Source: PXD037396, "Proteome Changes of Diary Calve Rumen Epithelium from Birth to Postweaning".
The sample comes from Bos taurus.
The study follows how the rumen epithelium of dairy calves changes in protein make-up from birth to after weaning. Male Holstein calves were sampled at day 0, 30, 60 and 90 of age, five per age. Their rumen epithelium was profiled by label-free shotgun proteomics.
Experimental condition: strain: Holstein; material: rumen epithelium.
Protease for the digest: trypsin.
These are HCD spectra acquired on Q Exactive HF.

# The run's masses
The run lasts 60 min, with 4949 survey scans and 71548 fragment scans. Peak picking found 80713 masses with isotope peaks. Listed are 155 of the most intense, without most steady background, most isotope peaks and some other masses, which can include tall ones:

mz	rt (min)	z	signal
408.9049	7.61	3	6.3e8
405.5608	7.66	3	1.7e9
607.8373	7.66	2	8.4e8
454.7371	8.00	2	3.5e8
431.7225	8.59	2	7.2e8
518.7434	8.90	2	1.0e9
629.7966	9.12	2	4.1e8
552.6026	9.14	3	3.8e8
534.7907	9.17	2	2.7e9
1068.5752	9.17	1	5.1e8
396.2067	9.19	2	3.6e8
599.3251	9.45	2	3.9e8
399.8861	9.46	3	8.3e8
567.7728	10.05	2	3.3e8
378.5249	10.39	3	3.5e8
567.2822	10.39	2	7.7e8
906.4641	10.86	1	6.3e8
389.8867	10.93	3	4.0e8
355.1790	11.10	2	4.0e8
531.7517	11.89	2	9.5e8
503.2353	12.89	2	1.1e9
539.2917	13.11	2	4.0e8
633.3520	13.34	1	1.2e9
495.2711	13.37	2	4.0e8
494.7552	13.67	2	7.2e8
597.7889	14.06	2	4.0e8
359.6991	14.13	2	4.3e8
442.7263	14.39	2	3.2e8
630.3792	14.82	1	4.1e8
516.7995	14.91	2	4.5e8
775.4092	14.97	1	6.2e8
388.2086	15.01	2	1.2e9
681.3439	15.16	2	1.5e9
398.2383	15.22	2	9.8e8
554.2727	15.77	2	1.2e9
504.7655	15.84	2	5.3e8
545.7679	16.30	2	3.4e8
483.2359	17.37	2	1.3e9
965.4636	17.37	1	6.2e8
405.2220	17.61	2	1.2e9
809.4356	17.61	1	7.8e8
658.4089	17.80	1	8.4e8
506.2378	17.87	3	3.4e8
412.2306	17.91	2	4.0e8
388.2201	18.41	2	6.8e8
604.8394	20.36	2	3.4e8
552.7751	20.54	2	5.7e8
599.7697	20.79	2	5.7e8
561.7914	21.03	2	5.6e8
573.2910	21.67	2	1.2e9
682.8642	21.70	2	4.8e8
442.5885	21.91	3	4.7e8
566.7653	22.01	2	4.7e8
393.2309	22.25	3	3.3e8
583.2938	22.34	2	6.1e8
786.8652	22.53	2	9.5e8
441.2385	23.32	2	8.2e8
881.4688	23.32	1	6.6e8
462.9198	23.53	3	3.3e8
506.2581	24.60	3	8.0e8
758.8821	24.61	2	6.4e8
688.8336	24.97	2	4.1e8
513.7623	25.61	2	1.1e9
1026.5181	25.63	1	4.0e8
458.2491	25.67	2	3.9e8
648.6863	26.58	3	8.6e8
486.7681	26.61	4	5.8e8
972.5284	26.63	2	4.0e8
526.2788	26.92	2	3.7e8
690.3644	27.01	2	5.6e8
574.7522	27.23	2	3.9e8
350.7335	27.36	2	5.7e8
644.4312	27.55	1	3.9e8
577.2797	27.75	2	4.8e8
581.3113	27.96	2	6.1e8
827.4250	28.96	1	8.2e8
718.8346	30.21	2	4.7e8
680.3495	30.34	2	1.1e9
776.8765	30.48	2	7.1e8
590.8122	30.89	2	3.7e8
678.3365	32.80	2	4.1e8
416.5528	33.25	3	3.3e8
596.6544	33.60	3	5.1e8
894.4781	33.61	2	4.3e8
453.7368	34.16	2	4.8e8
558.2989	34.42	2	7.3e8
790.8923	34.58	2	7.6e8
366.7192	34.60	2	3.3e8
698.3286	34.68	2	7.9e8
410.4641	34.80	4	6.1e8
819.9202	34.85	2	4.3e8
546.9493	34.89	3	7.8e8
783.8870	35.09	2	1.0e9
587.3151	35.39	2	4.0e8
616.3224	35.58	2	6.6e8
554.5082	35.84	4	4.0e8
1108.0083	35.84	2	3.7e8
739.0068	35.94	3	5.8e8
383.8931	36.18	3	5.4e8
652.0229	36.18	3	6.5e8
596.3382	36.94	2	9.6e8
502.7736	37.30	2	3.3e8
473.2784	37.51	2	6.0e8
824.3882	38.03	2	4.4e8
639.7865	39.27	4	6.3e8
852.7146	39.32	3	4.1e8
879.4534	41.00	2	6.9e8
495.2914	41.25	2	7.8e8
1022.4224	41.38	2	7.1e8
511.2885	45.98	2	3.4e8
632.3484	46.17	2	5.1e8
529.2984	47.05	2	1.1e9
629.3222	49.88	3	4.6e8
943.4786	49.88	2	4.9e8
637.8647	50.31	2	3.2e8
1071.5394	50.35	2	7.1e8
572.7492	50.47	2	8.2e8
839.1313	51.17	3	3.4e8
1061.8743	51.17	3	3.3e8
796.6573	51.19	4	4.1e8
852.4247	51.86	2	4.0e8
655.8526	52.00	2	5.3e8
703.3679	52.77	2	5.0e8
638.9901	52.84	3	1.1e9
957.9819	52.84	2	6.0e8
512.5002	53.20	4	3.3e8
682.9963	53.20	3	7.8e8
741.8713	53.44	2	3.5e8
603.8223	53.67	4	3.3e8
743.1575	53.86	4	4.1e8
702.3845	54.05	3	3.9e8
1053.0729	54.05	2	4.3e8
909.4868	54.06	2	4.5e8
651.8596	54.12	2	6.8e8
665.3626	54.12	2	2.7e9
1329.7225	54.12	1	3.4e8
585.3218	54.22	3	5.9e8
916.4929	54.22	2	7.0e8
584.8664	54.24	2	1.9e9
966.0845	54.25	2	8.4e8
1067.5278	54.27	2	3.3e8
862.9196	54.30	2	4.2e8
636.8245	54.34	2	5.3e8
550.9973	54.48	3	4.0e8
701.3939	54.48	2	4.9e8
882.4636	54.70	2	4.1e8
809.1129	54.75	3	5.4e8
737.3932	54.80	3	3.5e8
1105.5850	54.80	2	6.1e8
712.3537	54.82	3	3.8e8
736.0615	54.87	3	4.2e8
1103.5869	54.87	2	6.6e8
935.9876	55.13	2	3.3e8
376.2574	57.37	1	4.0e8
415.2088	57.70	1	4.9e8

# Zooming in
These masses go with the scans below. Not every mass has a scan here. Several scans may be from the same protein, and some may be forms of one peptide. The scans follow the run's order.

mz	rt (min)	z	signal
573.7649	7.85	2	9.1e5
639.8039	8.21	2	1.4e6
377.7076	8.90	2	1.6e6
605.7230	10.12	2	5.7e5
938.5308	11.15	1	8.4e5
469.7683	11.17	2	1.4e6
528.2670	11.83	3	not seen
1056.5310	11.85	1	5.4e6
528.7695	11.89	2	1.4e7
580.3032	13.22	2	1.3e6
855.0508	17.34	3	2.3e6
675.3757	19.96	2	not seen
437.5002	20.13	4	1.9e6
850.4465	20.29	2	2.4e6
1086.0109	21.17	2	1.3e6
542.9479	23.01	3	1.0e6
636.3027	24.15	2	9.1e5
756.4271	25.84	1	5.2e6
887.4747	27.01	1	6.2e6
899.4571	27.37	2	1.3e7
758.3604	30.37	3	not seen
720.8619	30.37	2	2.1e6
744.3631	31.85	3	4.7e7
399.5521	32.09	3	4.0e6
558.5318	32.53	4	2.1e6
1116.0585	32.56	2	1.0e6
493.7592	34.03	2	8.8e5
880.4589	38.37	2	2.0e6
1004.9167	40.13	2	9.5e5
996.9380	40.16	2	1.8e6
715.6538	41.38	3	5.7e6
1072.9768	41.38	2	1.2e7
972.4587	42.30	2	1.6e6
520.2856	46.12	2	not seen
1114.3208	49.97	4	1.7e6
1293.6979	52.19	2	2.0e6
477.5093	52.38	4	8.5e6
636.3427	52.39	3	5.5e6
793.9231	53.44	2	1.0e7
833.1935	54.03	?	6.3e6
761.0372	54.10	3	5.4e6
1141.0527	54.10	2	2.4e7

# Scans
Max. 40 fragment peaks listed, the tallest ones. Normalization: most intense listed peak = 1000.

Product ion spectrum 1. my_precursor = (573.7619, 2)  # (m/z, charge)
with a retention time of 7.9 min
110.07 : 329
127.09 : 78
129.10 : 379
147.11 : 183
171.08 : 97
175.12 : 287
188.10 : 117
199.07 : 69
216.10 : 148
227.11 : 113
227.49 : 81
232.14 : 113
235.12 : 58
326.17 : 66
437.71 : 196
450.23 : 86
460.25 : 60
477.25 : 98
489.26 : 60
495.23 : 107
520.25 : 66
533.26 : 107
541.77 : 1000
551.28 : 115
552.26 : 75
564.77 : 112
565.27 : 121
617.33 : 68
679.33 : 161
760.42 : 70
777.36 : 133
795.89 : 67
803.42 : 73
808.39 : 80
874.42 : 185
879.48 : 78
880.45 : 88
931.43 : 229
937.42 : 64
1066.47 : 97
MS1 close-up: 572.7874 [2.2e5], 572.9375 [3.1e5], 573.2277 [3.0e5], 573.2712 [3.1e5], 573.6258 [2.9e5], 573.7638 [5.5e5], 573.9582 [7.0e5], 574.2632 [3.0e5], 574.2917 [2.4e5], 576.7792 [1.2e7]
Top candidate: NTGPC[+57.0215]QEAAAK
ID confidence: firm, 99%
From: serine C-palmitoyltransferase (SPTLC2, A5PKM3)
Peak labels: 129.10 y1-H2O, 147.11 y1, 188.10 a2, 199.07 b2-NH3, 216.10 b2, 437.71 y8++, 489.26 y5, 617.33 y6, 777.36 y7, 874.42 y8, 931.43 y9
Likely also present: KPEVAKEEEGATSSTR/3 at m/z 573.62, with 175.12 y1, 450.23 y4, 551.28 y5, 679.33 y7, 937.42 y9, 1066.47 y10

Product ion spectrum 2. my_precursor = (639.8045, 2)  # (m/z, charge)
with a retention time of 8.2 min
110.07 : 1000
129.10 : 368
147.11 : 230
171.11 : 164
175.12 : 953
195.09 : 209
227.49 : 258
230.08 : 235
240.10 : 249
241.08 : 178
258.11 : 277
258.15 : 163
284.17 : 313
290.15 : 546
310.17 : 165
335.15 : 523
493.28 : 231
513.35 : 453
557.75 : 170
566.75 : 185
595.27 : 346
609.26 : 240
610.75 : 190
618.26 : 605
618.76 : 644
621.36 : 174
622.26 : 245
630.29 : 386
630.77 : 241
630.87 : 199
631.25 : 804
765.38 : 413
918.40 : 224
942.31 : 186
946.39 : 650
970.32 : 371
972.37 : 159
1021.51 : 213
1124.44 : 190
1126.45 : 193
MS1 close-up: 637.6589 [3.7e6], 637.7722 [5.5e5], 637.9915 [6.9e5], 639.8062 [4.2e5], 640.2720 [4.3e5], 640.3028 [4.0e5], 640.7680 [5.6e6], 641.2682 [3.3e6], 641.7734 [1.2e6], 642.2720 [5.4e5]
Top candidate: no peptide assigned

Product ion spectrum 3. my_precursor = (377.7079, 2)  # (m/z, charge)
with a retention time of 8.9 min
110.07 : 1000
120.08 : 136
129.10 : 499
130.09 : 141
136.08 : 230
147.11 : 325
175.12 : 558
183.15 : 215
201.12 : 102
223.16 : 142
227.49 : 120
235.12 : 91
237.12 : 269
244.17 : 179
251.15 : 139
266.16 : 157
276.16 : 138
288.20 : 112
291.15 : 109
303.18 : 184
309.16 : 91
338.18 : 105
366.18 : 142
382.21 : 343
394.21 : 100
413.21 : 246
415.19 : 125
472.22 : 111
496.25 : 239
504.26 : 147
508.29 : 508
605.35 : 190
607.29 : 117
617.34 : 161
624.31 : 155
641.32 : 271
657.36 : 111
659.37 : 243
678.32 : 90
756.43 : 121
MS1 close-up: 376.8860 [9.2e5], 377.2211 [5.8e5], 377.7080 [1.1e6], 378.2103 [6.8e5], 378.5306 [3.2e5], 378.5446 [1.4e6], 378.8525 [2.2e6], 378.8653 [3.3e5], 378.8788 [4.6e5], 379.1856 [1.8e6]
Top candidate: PGPATSPK
ID confidence: fair, 65%
From: Chromosome 23 C6orf132 homolog (C23H6orf132, A0A3Q1LLX1), if the peptide is right
Peak labels: 129.10 y1-H2O, 130.09 y1-NH3, 147.11 y1, 244.17 y2, 657.36 y7

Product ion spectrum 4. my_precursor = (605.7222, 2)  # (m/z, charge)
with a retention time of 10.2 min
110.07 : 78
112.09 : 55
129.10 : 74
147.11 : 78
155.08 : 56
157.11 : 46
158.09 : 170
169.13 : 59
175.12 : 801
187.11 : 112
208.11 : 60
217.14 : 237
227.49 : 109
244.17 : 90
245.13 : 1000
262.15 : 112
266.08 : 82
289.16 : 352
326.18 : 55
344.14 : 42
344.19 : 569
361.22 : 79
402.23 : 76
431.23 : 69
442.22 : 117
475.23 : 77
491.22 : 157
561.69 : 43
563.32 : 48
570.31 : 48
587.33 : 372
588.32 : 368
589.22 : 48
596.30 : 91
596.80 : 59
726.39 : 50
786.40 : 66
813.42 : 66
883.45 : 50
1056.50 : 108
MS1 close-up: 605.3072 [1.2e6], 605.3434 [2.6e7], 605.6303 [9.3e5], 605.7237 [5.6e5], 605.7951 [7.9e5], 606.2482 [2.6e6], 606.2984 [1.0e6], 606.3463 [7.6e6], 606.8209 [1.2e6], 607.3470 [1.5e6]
Top candidate: unassigned

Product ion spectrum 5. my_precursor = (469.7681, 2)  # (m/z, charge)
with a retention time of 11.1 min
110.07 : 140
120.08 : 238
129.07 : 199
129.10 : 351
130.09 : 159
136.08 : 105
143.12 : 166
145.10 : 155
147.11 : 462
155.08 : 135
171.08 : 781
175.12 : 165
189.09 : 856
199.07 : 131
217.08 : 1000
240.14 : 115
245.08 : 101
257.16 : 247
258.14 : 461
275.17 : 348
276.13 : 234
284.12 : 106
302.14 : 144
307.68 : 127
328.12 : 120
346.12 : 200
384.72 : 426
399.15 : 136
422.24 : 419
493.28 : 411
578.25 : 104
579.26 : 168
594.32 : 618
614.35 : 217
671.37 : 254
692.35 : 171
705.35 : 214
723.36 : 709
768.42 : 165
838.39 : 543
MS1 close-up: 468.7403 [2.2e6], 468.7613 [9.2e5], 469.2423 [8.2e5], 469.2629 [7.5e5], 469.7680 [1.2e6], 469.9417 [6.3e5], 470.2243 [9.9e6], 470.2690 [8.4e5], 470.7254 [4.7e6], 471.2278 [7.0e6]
Top candidate: AVPGPATTPK
ID confidence: firm, 99%
From: Chromosome 23 C6orf132 homolog (C23H6orf132, A0A3Q1LLX1)
Peak labels: 129.10 y1-H2O, 130.09 y1-NH3, 143.12 a2, 147.11 y1, 307.68 y6++, 384.72 y8++, 422.24 b5, 493.28 b6, 594.32 b7, 614.35 y6, 671.37 y7, 768.42 y8

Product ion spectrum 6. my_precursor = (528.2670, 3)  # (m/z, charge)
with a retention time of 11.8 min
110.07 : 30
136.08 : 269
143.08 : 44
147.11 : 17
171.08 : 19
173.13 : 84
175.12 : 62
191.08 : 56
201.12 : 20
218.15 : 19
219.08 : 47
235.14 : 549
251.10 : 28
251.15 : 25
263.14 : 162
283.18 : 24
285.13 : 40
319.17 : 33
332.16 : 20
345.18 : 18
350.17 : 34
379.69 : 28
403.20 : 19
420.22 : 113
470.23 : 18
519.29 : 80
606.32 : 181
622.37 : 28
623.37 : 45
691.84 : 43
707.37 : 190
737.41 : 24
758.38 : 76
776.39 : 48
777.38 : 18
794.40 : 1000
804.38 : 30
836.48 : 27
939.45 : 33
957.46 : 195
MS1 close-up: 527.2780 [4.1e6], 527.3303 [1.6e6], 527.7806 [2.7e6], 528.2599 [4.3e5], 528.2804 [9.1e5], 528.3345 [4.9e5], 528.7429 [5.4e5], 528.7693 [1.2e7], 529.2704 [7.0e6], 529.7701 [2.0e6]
Top candidate: unknown

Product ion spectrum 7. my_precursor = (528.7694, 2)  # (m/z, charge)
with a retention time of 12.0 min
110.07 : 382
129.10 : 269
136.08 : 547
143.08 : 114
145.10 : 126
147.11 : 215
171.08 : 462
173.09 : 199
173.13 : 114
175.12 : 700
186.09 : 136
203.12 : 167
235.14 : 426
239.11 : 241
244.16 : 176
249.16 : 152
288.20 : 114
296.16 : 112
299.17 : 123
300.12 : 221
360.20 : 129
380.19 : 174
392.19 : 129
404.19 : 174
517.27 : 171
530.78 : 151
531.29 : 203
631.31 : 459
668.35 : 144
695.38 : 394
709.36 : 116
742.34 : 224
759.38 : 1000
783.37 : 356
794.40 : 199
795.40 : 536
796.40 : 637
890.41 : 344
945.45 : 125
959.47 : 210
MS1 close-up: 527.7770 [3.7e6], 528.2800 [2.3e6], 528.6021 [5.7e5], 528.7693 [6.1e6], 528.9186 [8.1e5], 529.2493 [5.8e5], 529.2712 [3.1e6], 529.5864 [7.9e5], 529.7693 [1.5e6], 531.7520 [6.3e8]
Top candidate: VYSTSVTGSR
ID confidence: good, 90%
From: SH3 domain-binding glutamic acid-rich-like protein 3 (SH3BGRL3, Q3ZCL8)
Peak labels: 136.08 imm. Y, 175.12 y1, 235.14 a2, 794.40 y8, 795.40 b8

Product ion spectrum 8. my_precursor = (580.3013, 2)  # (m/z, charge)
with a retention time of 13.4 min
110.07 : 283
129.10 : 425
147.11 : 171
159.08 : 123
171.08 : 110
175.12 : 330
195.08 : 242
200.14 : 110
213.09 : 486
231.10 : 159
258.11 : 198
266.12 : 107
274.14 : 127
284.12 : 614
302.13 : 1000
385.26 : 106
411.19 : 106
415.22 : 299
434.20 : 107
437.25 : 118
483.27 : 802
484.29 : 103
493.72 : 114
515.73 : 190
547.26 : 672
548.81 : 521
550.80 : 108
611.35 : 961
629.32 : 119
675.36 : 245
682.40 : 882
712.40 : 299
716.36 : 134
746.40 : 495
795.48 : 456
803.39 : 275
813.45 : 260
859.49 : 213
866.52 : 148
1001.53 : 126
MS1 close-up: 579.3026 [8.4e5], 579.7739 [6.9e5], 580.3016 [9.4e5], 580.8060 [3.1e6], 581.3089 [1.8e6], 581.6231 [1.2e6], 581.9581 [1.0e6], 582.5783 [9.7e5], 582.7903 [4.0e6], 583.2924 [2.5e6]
Top candidate: ASSTTTPEPIR
ID confidence: firm, 99%
From: Protein enabled homolog (ENAH, F1N214)
Peak labels: 159.08 b2, 175.12 y1, 385.26 y3, 611.35 y5, 712.40 y6, 813.45 y7, 1001.53 y9

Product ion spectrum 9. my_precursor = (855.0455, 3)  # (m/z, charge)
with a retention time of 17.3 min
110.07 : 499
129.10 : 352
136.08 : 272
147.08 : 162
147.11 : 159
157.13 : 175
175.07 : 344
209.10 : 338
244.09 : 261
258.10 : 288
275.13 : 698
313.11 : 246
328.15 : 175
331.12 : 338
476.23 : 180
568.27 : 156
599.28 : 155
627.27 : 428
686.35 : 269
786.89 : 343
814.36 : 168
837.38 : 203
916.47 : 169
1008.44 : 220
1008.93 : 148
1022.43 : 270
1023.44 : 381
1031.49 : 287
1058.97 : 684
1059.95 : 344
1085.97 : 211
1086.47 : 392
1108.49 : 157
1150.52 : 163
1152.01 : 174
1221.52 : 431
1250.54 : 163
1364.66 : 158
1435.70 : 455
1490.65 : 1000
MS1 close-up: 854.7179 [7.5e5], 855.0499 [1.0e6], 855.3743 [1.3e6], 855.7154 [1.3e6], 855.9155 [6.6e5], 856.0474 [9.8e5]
Top candidate: AIAHYEQSADYYKGEESNSSANK isolated at M+1
ID confidence: speculative, 30%
Other possibilities: AIAHYEQ[+0.9840]SADYYKGEESNSSANK [speculative, 25%]
Either deamidation, or the instrument picked a heavier isotope.
From: Alpha-soluble NSF attachment protein (NAPA, P81125) (or a close relative), if the peptide is right
Peak labels, taking the likeliest candidate: 110.07 imm. H, 129.10 y1-H2O, 136.08 imm. Y, 147.11 y1, 157.13 a2, 1022.43 y10, 1023.44 y10 13C, 1086.47 b10, 1150.52 y11

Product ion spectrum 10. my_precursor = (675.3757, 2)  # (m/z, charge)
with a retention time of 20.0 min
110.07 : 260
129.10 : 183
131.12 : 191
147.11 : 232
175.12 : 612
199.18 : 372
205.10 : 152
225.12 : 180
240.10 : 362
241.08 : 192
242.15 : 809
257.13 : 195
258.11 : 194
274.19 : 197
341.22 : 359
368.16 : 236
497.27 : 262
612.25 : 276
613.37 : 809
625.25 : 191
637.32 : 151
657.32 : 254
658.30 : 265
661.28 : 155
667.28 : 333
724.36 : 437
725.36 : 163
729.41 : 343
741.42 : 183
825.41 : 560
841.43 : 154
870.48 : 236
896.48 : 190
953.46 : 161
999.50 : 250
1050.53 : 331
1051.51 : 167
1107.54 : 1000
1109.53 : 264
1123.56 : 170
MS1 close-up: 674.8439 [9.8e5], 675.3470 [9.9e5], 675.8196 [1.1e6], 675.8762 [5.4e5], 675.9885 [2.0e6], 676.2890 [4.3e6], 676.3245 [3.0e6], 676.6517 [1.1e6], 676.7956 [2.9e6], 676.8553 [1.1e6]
Top candidate: LIEGAHPGSLVEK
ID confidence: fair, 65%
From: Stromal interaction molecule 1 (STIM1, Q58CP9), if the peptide is right
Peak labels: 110.07 imm. H, 129.10 y1-H2O, 147.11 y1, 199.18 a2, 729.41 y7, 1123.56 y11

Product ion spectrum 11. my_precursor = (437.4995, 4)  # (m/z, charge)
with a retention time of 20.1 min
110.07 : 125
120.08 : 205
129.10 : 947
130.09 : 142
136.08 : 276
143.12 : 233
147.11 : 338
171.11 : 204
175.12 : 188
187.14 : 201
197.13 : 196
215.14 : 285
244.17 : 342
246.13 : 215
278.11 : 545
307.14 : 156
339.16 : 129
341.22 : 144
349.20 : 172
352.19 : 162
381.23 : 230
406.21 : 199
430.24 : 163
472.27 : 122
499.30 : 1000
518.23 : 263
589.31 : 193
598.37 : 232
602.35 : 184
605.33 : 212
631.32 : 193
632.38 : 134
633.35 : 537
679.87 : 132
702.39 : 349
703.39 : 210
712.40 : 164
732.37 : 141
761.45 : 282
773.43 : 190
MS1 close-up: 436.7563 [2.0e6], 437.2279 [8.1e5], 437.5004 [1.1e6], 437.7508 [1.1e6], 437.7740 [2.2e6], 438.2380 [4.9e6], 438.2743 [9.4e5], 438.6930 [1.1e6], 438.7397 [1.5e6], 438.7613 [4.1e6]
Top candidate: IFKPAVQETKPPTYK
ID confidence: tentative, 60%
From: Small ribosomal subunit protein mS22 (MRPS22, P82649), if the peptide is right
Peak labels: 120.08 imm. F, 129.10 y1-H2O, 130.09 y1-NH3, 136.08 imm. Y, 147.11 y1, 246.13 y4-NH3++, 605.33 y5, 679.87 y12++

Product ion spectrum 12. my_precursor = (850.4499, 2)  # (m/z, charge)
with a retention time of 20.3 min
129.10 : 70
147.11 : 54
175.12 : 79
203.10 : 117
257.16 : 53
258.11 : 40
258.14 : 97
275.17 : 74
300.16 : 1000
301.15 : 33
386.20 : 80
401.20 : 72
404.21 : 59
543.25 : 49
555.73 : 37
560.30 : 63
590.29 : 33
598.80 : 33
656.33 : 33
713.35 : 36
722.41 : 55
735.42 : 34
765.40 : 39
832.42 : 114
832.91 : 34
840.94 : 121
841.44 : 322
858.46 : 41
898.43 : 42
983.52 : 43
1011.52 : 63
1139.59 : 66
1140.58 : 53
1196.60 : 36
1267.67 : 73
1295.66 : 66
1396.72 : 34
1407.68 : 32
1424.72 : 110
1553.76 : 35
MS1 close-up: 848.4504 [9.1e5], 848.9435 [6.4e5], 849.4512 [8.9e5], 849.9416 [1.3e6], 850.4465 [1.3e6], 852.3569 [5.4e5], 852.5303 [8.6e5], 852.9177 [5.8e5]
Top candidate: QREELGQGLQGVEQK isolated at M+1
ID confidence: good, 90%
From: Cytoskeleton associated protein 4 (CKAP4, F1ME65)
Peak labels: 129.10 y1-H2O, 147.11 y1, 257.16 y2-H2O, 258.11 internal EQ, 258.14 y2-NH3, 275.17 y2, 300.16 internal ELG, 386.20 y3-H2O, 404.21 y3, 543.25 b4, 560.30 y5, 590.29 b11-NH3++, 598.80 b11++, 656.33 b5, 713.35 b6, 840.94 parent-H2O++, 841.44 parent-NH3++, 858.46 y8, 898.43 b8, 983.52 a9, 1011.52 b9, 1139.59 b10, 1196.60 b11, 1267.67 y12-H2O, 1295.66 b12, 1396.72 y13-H2O, 1407.68 b13-NH3, 1424.72 b13

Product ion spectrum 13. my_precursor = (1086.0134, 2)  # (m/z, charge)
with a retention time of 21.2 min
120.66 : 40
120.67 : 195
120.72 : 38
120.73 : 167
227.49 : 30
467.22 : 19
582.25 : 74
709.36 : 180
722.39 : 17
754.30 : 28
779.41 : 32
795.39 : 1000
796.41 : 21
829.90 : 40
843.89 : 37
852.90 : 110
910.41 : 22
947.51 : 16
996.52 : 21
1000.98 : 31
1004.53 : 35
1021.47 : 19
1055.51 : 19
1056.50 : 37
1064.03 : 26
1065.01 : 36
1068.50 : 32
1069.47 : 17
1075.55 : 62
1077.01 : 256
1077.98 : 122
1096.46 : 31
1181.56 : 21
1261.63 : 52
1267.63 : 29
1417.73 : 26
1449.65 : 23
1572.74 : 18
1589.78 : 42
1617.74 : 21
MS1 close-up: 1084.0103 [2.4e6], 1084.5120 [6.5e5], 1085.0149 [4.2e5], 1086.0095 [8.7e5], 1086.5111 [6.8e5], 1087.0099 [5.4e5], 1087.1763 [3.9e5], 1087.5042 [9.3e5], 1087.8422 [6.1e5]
Top candidate: GSPPRNNFSDLGQPANAGPPR with a sodium ion in place of a proton (+21.982 Da) (unlocalised)
ID confidence: tentative, 40%
From: Chromosome 23 C6orf132 homolog (C23H6orf132, A0A3Q1LLX1), if the peptide is right
Peak labels: 779.41 y8, 829.90 y16-H2O++, 1077.01 parent-H2O++

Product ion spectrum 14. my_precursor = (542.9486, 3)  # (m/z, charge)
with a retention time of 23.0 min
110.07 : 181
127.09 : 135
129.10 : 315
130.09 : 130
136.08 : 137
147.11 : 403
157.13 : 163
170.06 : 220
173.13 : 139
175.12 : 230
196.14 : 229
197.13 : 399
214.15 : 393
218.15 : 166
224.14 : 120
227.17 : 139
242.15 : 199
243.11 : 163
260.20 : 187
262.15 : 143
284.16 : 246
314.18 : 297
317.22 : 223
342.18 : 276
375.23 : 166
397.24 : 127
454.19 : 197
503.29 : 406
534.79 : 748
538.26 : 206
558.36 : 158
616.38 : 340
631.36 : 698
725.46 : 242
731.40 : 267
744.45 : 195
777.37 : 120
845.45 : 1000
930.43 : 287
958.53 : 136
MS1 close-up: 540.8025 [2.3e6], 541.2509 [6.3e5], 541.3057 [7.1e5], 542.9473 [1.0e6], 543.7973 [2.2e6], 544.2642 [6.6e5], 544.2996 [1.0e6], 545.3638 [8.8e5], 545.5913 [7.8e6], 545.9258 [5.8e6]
Top candidate: ISHAELSDSEIQVAK
ID confidence: good, 90%
From: PGAP2-interacting protein (CWH43, A0A3Q1MBB4)
Peak labels: 110.07 imm. H, 129.10 y1-H2O, 130.09 y1-NH3, 147.11 y1, 173.13 a2, 218.15 y2, 317.22 y3, 538.26 b5, 558.36 y5

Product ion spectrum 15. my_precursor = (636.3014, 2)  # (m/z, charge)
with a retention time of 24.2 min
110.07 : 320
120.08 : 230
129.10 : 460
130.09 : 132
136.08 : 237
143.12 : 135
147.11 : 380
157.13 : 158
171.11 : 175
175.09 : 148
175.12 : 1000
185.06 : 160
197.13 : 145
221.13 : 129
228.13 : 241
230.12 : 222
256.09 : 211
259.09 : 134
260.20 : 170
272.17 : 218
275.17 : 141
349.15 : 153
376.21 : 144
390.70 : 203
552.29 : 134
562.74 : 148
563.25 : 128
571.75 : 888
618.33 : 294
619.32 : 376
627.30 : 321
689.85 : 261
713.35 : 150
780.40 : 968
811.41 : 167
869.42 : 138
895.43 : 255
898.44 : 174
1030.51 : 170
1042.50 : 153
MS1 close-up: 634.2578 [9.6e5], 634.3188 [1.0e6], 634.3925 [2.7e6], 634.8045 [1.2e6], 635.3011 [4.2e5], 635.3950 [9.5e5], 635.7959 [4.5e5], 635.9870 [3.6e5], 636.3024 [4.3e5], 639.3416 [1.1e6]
Top candidate: AGTFDPEHLER
ID confidence: good, 90%
From: MRPL41 protein (MRPL41, A5PJ71)
Peak labels: 110.07 imm. H, 120.08 imm. F, 175.12 y1, 230.12 b3, 390.70 y6++, 627.30 parent-H2O++, 780.40 y6, 895.43 y7, 1042.50 y8

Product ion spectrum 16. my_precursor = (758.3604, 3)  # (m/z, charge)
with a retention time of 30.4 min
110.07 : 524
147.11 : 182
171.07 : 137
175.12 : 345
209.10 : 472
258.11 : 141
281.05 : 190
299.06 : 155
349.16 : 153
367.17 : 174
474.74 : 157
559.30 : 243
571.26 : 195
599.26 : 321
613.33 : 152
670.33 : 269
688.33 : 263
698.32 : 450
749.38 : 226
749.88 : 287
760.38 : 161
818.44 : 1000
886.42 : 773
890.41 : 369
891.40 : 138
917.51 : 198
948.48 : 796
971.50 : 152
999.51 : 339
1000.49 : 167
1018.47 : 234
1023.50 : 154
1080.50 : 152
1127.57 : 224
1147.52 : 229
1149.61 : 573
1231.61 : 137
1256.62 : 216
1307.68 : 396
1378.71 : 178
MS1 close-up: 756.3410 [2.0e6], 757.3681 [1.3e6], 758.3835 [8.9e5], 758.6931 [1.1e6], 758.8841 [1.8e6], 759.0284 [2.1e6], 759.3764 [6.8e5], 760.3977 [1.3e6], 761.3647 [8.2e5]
Top candidate: none found

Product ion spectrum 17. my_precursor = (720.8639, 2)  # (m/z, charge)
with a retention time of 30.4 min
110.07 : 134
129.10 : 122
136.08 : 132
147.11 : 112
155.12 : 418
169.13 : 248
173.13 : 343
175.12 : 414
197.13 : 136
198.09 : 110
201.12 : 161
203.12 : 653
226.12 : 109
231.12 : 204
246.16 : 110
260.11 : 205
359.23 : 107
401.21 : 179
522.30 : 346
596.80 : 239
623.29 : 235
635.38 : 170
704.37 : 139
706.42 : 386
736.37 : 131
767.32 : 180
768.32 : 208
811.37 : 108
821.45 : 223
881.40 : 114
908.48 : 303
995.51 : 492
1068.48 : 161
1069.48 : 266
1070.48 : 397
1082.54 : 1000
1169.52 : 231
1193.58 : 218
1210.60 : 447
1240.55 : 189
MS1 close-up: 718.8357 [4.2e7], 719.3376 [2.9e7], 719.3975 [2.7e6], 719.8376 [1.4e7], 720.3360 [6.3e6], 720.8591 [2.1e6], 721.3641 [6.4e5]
Top candidate: VMQSSSDAIYLAR
ID confidence: firm, 99%
From: 3-ketoacyl-CoA thiolase, mitochondrial (ACAA2, Q3T0R7)
Peak labels: 136.08 imm. Y, 175.12 y1, 203.12 a2, 231.12 b2, 246.16 y2, 260.11 internal MQ, 522.30 y4, 596.80 y11-H2O++, 635.38 y5, 706.42 y6, 821.45 y7, 908.48 y8, 995.51 y9, 1082.54 y10, 1193.58 y11-NH3, 1210.60 y11

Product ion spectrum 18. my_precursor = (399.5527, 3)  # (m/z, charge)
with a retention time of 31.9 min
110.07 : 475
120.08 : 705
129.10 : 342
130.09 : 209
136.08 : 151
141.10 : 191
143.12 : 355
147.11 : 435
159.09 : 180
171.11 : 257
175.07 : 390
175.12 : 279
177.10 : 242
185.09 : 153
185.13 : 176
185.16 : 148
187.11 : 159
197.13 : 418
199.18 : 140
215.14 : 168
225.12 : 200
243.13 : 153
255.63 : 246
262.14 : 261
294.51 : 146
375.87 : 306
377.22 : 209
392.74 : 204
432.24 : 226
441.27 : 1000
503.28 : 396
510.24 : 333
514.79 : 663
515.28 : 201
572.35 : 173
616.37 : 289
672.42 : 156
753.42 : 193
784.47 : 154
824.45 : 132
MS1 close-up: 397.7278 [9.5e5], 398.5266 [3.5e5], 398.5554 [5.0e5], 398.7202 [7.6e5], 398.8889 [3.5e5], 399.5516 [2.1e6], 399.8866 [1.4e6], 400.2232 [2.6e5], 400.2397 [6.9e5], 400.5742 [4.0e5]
Top candidate: APGFAHLAGLDK
ID confidence: firm, 99%
From: NADH dehydrogenase [ubiquinone] iron-sulfur protein 2, mitochondrial (NDUFS2, P17694)
Peak labels: 110.07 imm. H, 120.08 imm. F, 129.10 y1-H2O, 130.09 y1-NH3, 141.10 a2, 147.11 y1, 262.14 y2, 375.87 y11+++, 377.22 y7++, 432.24 y4, 503.28 y5, 510.24 internal PGFAH, 616.37 y6, 753.42 y7, 824.45 y8

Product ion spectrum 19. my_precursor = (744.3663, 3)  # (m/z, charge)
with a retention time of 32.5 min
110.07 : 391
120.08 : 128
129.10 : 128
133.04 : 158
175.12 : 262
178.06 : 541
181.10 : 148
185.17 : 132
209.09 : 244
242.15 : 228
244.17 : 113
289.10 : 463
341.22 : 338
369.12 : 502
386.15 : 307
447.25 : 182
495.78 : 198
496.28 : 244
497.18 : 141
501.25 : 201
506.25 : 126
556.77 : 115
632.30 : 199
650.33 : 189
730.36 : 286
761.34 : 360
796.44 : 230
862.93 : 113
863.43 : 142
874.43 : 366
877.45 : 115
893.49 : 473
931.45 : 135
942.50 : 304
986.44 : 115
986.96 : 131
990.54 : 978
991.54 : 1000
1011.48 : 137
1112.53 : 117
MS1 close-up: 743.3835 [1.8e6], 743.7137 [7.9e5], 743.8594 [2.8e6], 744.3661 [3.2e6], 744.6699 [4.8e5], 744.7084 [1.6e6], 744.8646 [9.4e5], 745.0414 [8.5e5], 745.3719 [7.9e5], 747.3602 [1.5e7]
Top candidate: LQQHIQELETHLEAEEGAR
ID confidence: good, 90%
From: Myosin heavy chain 14 (MYH14, A0AAA9S4Q7)
Peak labels: 110.07 imm. H, 175.12 y1, 242.15 b2, 495.78 b8++, 496.28 b8++ 13C, 506.25 y9++, 556.77 y10++, 632.30 y6, 761.34 y7, 862.93 y15++, 874.43 y8, 877.45 b7, 931.45 y16++, 986.96 y17-NH3++, 990.54 b8, 991.54 b8 13C, 1011.48 y9, 1112.53 y10

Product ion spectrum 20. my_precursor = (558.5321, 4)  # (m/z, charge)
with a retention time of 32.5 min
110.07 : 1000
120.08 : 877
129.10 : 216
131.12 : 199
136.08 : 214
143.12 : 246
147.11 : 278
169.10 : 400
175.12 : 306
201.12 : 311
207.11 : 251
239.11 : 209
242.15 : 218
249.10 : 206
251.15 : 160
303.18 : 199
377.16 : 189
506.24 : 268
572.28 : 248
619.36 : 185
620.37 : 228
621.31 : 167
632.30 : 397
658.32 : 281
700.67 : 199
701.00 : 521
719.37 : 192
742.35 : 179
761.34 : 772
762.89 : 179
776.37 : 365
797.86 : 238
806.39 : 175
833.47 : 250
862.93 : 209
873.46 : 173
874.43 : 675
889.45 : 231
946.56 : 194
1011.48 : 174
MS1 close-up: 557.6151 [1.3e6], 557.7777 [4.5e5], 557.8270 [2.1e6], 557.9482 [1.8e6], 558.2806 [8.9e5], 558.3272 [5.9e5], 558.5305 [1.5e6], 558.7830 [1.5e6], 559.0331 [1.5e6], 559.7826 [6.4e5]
Same neutral mass as scan 19, in a different charge state and at about the same time. Recurring here: scan 19's b2, y1, y6, y7, y8, y9, y9++ and y15++.
Top candidate: LQQHIQELETHLEAEEGAR
ID confidence: firm, 99%
From: Myosin heavy chain 14 (MYH14, A0AAA9S4Q7)
Peak labels: 110.07 imm. H, 175.12 y1, 239.11 internal TH, 242.15 b2, 251.15 internal HI, 303.18 y3, 506.24 y9++, 621.31 y16+++, 632.30 y6, 742.35 y13++, 761.34 y7, 797.86 y14-NH3++, 806.39 y14++, 862.93 y15++, 874.43 y8, 1011.48 y9

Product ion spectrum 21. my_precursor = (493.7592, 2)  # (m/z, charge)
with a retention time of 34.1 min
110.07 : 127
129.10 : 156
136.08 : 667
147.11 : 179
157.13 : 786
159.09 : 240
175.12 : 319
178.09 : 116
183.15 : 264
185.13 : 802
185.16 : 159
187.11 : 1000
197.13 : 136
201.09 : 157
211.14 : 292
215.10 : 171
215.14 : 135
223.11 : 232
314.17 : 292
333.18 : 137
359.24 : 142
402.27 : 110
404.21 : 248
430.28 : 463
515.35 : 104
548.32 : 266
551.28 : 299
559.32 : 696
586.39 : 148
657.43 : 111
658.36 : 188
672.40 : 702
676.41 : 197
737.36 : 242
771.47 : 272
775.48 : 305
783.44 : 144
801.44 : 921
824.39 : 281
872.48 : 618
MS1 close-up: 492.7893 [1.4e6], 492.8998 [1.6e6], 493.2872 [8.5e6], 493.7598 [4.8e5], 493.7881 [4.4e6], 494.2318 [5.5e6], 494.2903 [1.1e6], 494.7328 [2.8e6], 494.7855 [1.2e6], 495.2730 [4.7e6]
Top candidate: N[+0.9840]GGVC[+57.0215]IPIR
ID confidence: speculative, 30%
Other possibilities: NALESLPDK [speculative, 15%]
The evidence is split between these peptides.
From: Beta-defensin 12 (DEFB12, P46170) (or a close relative), if the peptide is right
Peak labels, taking the likeliest candidate: 175.12 y1, 658.36 y5

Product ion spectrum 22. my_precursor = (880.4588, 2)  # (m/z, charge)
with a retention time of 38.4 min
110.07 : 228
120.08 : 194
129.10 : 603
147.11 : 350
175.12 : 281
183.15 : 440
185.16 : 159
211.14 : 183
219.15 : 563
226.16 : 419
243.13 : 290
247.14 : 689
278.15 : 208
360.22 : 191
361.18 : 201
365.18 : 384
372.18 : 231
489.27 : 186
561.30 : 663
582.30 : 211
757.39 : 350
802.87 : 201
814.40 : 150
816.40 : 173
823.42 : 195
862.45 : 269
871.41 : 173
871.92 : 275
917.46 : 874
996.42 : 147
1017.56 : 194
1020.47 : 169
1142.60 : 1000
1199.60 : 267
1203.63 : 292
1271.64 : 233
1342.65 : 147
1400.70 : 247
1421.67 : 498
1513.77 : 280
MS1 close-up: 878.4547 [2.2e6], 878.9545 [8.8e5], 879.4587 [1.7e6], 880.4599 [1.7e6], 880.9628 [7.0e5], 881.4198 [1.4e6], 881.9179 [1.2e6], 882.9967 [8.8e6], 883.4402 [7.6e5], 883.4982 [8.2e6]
Top candidate: FVIEEPKPC[+57.0215]VPVSMK
ID confidence: firm, 99%
From: Ankyrin 3 (ANK3, A0AAA9TB66)
Peak labels: 120.08 imm. F, 129.10 y1-H2O, 147.11 y1, 219.15 a2, 226.16 internal PK, 243.13 internal IE, 247.14 b2, 278.15 y2, 360.22 b3, 365.18 y3, 372.18 internal IEE, 489.27 b4, 561.30 y5, 582.30 internal PKPC[+57.0215]V, 757.39 y13++, 917.46 y8, 1142.60 y10, 1199.60 b10, 1271.64 y11, 1400.70 y12, 1513.77 y13

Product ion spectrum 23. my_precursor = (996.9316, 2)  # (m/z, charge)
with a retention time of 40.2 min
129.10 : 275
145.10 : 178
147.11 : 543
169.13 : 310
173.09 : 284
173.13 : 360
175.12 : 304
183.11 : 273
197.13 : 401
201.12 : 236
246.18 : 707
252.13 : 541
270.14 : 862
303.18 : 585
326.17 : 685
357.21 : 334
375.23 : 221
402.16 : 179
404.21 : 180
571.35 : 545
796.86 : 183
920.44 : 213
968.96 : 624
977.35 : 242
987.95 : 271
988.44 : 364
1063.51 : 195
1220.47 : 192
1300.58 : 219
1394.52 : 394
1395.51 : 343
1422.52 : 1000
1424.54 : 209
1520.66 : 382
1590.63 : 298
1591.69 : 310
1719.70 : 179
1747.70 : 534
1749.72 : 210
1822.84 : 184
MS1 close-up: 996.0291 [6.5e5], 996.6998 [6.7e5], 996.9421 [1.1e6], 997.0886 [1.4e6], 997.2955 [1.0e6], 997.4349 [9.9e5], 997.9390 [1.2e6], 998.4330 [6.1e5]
Top candidate: TANDAGYFDNEMAPVEVK plus a sodium ion in place of a proton (+21.982 Da), site not determined
ID confidence: good, 90%
From: 3-ketoacyl-CoA thiolase, mitochondrial (ACAA2, Q3T0R7)
Peak labels: 129.10 y1-H2O, 145.10 a2, 147.11 y1, 169.13 internal PV-CO, 173.09 b2, 197.13 internal PV, 246.18 y2, 326.17 internal PVE, 357.21 y3-H2O, 375.23 y3, 402.16 b4, 571.35 y5, 988.44 parent-NH3++, 1220.47 b11, 1300.58 y11, 1394.52 a13, 1422.52 b13, 1520.66 y13, 1591.69 y14, 1719.70 a16, 1747.70 b16

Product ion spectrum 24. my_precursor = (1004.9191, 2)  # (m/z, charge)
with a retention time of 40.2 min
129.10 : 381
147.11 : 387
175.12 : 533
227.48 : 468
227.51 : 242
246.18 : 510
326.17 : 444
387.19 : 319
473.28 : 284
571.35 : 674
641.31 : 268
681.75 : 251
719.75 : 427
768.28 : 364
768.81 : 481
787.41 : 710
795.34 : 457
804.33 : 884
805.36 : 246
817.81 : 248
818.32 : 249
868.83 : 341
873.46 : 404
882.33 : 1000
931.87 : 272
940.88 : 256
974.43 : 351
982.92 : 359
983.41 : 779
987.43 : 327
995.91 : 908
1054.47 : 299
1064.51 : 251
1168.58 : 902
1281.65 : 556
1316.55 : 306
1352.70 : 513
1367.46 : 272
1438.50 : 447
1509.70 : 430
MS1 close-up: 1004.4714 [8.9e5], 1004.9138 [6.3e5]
Top candidate: TANDAGYFDNEMAPVEVK + a calcium ion in place of two protons (+37.947 Da) (site open)
ID confidence: tentative, 40%
From: 3-ketoacyl-CoA thiolase, mitochondrial (ACAA2, Q3T0R7), if the peptide is right
Peak labels: 129.10 y1-H2O, 147.11 y1, 246.18 y2, 326.17 internal PVE, 571.35 y5, 768.81 y13++, 795.34 y14-H2O++, 804.33 y14++, 995.91 parent-H2O++, 1054.47 y9, 1316.55 y11, 1367.46 b12, 1438.50 b13

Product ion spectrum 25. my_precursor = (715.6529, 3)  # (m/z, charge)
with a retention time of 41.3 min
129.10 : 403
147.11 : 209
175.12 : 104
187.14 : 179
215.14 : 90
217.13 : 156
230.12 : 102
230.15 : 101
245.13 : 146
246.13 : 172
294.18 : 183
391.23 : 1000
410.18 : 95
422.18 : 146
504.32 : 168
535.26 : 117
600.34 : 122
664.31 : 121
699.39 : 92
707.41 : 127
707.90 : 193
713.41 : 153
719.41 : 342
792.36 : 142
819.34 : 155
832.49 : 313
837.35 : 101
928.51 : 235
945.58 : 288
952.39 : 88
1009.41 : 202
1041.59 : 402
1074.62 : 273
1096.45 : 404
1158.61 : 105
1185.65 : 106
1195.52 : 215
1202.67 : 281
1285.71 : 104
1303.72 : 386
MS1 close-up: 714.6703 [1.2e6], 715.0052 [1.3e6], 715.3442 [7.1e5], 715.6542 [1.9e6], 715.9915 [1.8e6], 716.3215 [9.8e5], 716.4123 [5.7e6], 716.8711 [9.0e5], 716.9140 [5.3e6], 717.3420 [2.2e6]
Top candidate: LC[+57.0215]GSGFQSIVSGC[+57.0215]QEIC[+57.0215]SR
ID confidence: firm, 99%
From: 3-ketoacyl-CoA thiolase, mitochondrial (ACAA2, Q3T0R7)
Peak labels: 175.12 y1, 246.13 a2, 422.18 y3, 535.26 y4, 664.31 y5, 792.36 y6, 819.34 b8-H2O, 837.35 b8, 952.39 y7, 1009.41 y8, 1096.45 y9, 1195.52 y10

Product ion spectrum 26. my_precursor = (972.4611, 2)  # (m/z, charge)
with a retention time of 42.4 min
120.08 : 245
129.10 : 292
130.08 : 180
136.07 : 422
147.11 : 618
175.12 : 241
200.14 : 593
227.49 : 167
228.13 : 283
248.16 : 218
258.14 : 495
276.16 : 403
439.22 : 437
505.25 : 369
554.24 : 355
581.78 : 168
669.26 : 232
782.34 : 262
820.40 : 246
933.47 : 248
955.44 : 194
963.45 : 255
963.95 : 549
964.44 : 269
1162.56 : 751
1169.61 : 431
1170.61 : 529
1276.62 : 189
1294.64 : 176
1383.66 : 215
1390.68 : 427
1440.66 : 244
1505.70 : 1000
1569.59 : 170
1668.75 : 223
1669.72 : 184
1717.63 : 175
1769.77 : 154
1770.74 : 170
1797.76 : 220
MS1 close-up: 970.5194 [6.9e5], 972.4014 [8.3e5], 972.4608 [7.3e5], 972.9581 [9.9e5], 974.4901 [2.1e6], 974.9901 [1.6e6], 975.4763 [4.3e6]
Top candidate: FSNRPFALNDLDDYEK
ID confidence: firm, 99%
From: Tubulin tyrosine ligase like 12 (TTLL12, Q08E58)
Peak labels: 120.08 imm. F, 129.10 y1-H2O, 130.08 y1-NH3, 136.07 imm. Y, 147.11 y1, 200.14 internal LN-CO, 228.13 internal LN, 258.14 y2-H2O, 276.16 y2, 439.22 y3, 505.25 b4, 554.24 y4, 581.78 b10++, 669.26 y5, 820.40 b7, 963.45 parent-H2O++, 963.95 parent-NH3++, 1162.56 b10, 1390.68 b12, 1505.70 b13, 1668.75 b14

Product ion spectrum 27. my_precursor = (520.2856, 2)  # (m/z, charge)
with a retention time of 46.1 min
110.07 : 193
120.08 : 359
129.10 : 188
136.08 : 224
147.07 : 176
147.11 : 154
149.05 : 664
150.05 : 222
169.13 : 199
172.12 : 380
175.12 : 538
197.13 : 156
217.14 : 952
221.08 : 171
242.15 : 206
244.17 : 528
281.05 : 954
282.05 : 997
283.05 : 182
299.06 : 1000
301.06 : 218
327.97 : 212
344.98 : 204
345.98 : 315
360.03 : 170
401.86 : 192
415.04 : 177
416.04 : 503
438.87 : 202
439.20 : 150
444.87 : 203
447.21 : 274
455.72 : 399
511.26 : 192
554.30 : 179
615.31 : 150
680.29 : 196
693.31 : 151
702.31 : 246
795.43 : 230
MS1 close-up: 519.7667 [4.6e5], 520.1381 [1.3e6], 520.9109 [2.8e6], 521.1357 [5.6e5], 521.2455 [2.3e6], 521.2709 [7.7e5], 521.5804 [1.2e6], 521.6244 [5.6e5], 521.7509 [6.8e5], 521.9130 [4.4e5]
Top candidate: MIQIYFPK
ID confidence: firm, 99%
From: Small ribosomal subunit protein mS22 (MRPS22, P82649)
Peak labels: 120.08 imm. F, 129.10 y1-H2O, 136.08 imm. Y, 147.11 y1, 217.14 a2, 244.17 y2, 554.30 y4, 795.43 y6

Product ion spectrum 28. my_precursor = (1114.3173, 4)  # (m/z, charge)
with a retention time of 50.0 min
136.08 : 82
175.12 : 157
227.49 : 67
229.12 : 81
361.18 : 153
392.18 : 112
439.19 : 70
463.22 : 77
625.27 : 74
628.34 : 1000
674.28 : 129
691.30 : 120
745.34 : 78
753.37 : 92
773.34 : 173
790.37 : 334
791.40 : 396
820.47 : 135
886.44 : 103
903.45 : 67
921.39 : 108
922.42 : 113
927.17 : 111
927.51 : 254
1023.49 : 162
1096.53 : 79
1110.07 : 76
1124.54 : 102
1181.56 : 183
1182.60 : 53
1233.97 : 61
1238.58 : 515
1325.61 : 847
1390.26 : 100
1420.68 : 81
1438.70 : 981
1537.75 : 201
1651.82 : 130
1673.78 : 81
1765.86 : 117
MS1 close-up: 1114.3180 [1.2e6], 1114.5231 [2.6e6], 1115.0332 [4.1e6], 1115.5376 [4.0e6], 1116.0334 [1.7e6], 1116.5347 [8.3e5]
Top candidate: ETAHWKPPPWNDVDPPKDTLVSNLTLNFGPQHPAAHGVLR isolated at M+2
ID confidence: speculative, 30%
Other possibilities: ETAHWKPPPWNDVDPPKDTLVSN[+0.9840]LTLNFGPQHPAAHGVLR isolated at M+1 [speculative, 10%]; ETAHWKPPPWN[+0.9840]DVDPPKDTLVSNLTLNFGPQHPAAHGVLR isolated at M+1 [speculative, 10%]; ETAHWKPPPWNDVDPPKDTLVSNLTLN[+0.9840]FGPQHPAAHGVLR isolated at M+1 [speculative, 5%]
Either deamidation, or the instrument picked a heavier isotope.
From: NADH dehydrogenase [ubiquinone] iron-sulfur protein 2, mitochondrial (NDUFS2, P17694), if the peptide is right
Peak labels, taking the likeliest candidate: 175.12 y1, 439.19 b4, 625.27 b5, 753.37 b6, 820.47 y8, 927.17 y26+++, 927.51 y26+++ 13C, 1233.97 y34+++, 1390.26 y26++, 1673.78 b14

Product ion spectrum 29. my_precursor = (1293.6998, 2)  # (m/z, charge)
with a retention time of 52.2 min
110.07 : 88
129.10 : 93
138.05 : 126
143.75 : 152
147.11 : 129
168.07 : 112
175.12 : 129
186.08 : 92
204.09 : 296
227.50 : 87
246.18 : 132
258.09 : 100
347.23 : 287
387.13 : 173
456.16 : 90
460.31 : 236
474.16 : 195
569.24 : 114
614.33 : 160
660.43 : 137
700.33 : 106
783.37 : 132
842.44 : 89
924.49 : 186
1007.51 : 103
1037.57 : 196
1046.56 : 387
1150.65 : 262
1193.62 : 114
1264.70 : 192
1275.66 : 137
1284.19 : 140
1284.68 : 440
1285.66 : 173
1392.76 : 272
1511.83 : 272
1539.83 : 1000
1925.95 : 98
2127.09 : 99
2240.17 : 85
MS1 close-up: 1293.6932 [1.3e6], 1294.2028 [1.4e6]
Top candidate: LSQERPNVLLNQFPC[+57.0215]ESLLTVK isolated at M+1
ID confidence: firm, 99%
From: Tubulin tyrosine ligase like 12 (TTLL12, Q08E58)
Peak labels: 129.10 y1-H2O, 147.11 y1, 246.18 y2, 258.09 internal PC[+57.0215], 347.23 y3, 387.13 internal PC[+57.0215]E, 460.31 y4, 474.16 internal PC[+57.0215]ES, 614.33 b5, 660.43 y6, 700.33 internal PC[+57.0215]ESLL, 924.49 b8, 1037.57 b9, 1046.56 y9, 1150.65 b10, 1193.62 y10, 1264.70 b11, 1284.19 parent-H2O++, 1284.68 parent-NH3++, 1392.76 b12, 1511.83 a13, 1539.83 b13, 1925.95 b16, 2240.17 y19-NH3

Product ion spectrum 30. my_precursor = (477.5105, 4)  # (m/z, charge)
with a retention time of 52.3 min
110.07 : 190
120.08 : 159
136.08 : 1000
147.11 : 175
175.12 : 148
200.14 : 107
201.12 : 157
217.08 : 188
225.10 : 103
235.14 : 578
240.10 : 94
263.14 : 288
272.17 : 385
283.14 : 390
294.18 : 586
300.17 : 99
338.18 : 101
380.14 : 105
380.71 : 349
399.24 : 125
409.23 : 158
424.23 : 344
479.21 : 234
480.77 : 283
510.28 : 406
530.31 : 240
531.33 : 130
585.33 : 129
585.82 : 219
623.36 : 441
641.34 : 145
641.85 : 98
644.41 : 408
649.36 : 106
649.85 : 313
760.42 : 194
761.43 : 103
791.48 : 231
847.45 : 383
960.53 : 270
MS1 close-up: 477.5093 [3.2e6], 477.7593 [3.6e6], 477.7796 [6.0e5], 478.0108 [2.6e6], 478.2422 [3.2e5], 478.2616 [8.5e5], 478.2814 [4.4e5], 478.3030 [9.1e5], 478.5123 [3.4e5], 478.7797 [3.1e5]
Top candidate: VYTDIQQVLSHLTHPR
ID confidence: firm, 99%
From: Tubulin tyrosine ligase like 12 (TTLL12, Q08E58)
Peak labels: 110.07 imm. H, 136.08 imm. Y, 175.12 y1, 201.12 internal LS, 217.08 internal TD, 225.10 internal SH, 235.14 a2, 263.14 b2, 272.17 y2, 338.18 internal LSH, 380.14 internal YTD, 380.71 y6++, 409.23 y3, 424.23 y7++, 479.21 b4, 480.77 y8++, 510.28 y4, 530.31 y9++, 585.33 y10-H2O++, 585.82 y10-NH3++, 623.36 y5, 649.36 y11-H2O++, 649.85 y11-NH3++, 760.42 y6, 847.45 y7, 960.53 y8

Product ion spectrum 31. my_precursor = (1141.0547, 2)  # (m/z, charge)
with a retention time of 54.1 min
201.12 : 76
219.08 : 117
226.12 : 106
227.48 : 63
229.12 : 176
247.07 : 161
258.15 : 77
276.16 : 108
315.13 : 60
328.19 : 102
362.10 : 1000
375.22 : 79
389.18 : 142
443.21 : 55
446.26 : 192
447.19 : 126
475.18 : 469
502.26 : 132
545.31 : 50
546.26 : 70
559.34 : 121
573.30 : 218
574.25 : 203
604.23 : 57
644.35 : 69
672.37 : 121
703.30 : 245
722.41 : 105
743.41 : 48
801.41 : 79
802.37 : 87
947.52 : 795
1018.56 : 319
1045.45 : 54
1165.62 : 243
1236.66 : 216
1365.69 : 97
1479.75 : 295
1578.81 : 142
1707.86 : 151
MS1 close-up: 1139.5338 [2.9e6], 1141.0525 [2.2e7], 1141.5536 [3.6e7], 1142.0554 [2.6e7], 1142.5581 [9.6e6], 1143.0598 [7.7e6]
Top candidate: DMDLVEVNEAFAPQYLAVEK
ID confidence: firm, 99%
From: 3-ketoacyl-CoA thiolase, mitochondrial (ACAA2, Q3T0R7)
Peak labels: 201.12 internal DL-CO, 219.08 a2, 226.12 internal PQ, 229.12 internal DL, 247.07 b2, 258.15 y2-H2O, 276.16 y2, 315.13 internal NEA, 328.19 internal DLV, 362.10 b3, 375.22 y3, 389.18 internal PQY, 446.26 y4, 447.19 a4, 475.18 b4, 502.26 internal PQYL, 559.34 y5, 573.30 internal PQYLA, 672.37 internal PQYLAV, 703.30 b6, 722.41 y6, 802.37 b7, 947.52 y8, 1018.56 y9, 1045.45 b9, 1165.62 y10, 1236.66 y11, 1479.75 y13, 1578.81 y14, 1707.86 y15

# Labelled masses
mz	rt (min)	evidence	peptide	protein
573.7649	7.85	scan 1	NTGPC[+57.0215]QEAAAK	SPTLC2
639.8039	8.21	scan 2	unknown	-
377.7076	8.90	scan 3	PGPATSPK (uncertain)	C23H6orf132, if the peptide is right
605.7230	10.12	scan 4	unknown	-
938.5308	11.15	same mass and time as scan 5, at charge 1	AVPGPATTPK	C23H6orf132
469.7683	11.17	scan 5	AVPGPATTPK	C23H6orf132
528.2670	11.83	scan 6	unknown	-
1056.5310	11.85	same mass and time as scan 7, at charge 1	VYSTSVTGSR	SH3BGRL3
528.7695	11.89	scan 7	VYSTSVTGSR	SH3BGRL3
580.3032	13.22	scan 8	ASSTTTPEPIR	ENAH
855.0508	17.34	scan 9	AIAHYEQSADYYKGEESNSSANK isolated at M+1 (only a guess)	NAPA (or a close relative), if the peptide is right
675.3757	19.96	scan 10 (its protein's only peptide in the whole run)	LIEGAHPGSLVEK (uncertain)	STIM1, if the peptide is right (rests on one peptide)
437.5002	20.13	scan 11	IFKPAVQETKPPTYK (uncertain)	MRPS22, if the peptide is right
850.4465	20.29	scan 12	QREELGQGLQGVEQK isolated at M+1	CKAP4
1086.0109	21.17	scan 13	GSPPRNNFSDLGQPANAGPPR with a sodium ion in place of a proton (+21.982 Da); the site is not settled (only a guess)	C23H6orf132, if the peptide is right
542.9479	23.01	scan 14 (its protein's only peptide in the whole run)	ISHAELSDSEIQVAK	CWH43 (rests on one peptide)
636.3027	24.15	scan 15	AGTFDPEHLER	MRPL41
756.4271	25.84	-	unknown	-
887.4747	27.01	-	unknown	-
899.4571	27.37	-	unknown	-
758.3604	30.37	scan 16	unknown	-
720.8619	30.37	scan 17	VMQSSSDAIYLAR	ACAA2
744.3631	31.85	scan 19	LQQHIQELETHLEAEEGAR	MYH14
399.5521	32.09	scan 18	APGFAHLAGLDK	NDUFS2
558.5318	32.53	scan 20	LQQHIQELETHLEAEEGAR	MYH14
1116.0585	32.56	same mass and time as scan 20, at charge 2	LQQHIQELETHLEAEEGAR	MYH14
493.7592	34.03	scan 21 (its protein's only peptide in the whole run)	N[+0.9840]GGVC[+57.0215]IPIR (only a guess)	DEFB12 (or a close relative), if the peptide is right (rests on one peptide)
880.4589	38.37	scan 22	FVIEEPKPC[+57.0215]VPVSMK	ANK3
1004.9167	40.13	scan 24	TANDAGYFDNEMAPVEVK, carrying a calcium ion in place of two protons (+37.947 Da) at an undetermined site (only a guess)	ACAA2, if the peptide is right
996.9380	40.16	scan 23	TANDAGYFDNEMAPVEVK with a sodium ion in place of a proton (+21.982 Da) (unlocalised)	ACAA2
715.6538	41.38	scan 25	LC[+57.0215]GSGFQSIVSGC[+57.0215]QEIC[+57.0215]SR	ACAA2
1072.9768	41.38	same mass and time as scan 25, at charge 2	LC[+57.0215]GSGFQSIVSGC[+57.0215]QEIC[+57.0215]SR	ACAA2
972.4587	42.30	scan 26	FSNRPFALNDLDDYEK	TTLL12
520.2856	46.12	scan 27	MIQIYFPK	MRPS22
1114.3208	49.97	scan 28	ETAHWKPPPWNDVDPPKDTLVSNLTLNFGPQHPAAHGVLR isolated at M+2 (only a guess)	NDUFS2, if the peptide is right
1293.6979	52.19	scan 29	LSQERPNVLLNQFPC[+57.0215]ESLLTVK isolated at M+1	TTLL12
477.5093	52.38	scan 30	VYTDIQQVLSHLTHPR	TTLL12
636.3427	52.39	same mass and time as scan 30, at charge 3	VYTDIQQVLSHLTHPR	TTLL12
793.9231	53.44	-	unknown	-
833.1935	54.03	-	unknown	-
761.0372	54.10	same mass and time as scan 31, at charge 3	DMDLVEVNEAFAPQYLAVEK	ACAA2
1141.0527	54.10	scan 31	DMDLVEVNEAFAPQYLAVEK	ACAA2

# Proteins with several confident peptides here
- Scans 17, 23, 25 and 31: 4 peptides of 3-ketoacyl-CoA thiolase, mitochondrial (ACAA2, Q3T0R7). These scans cover residues 59-71, 91-109, 192-209 and 313-332 of its 397 residues. Scan 24 may belong here too.
- Scans 26, 29 and 30: 3 peptides of Tubulin tyrosine ligase like 12 (TTLL12, Q08E58). These scans cover residues 318-333, 358-379 and 506-521 of its 655 residues.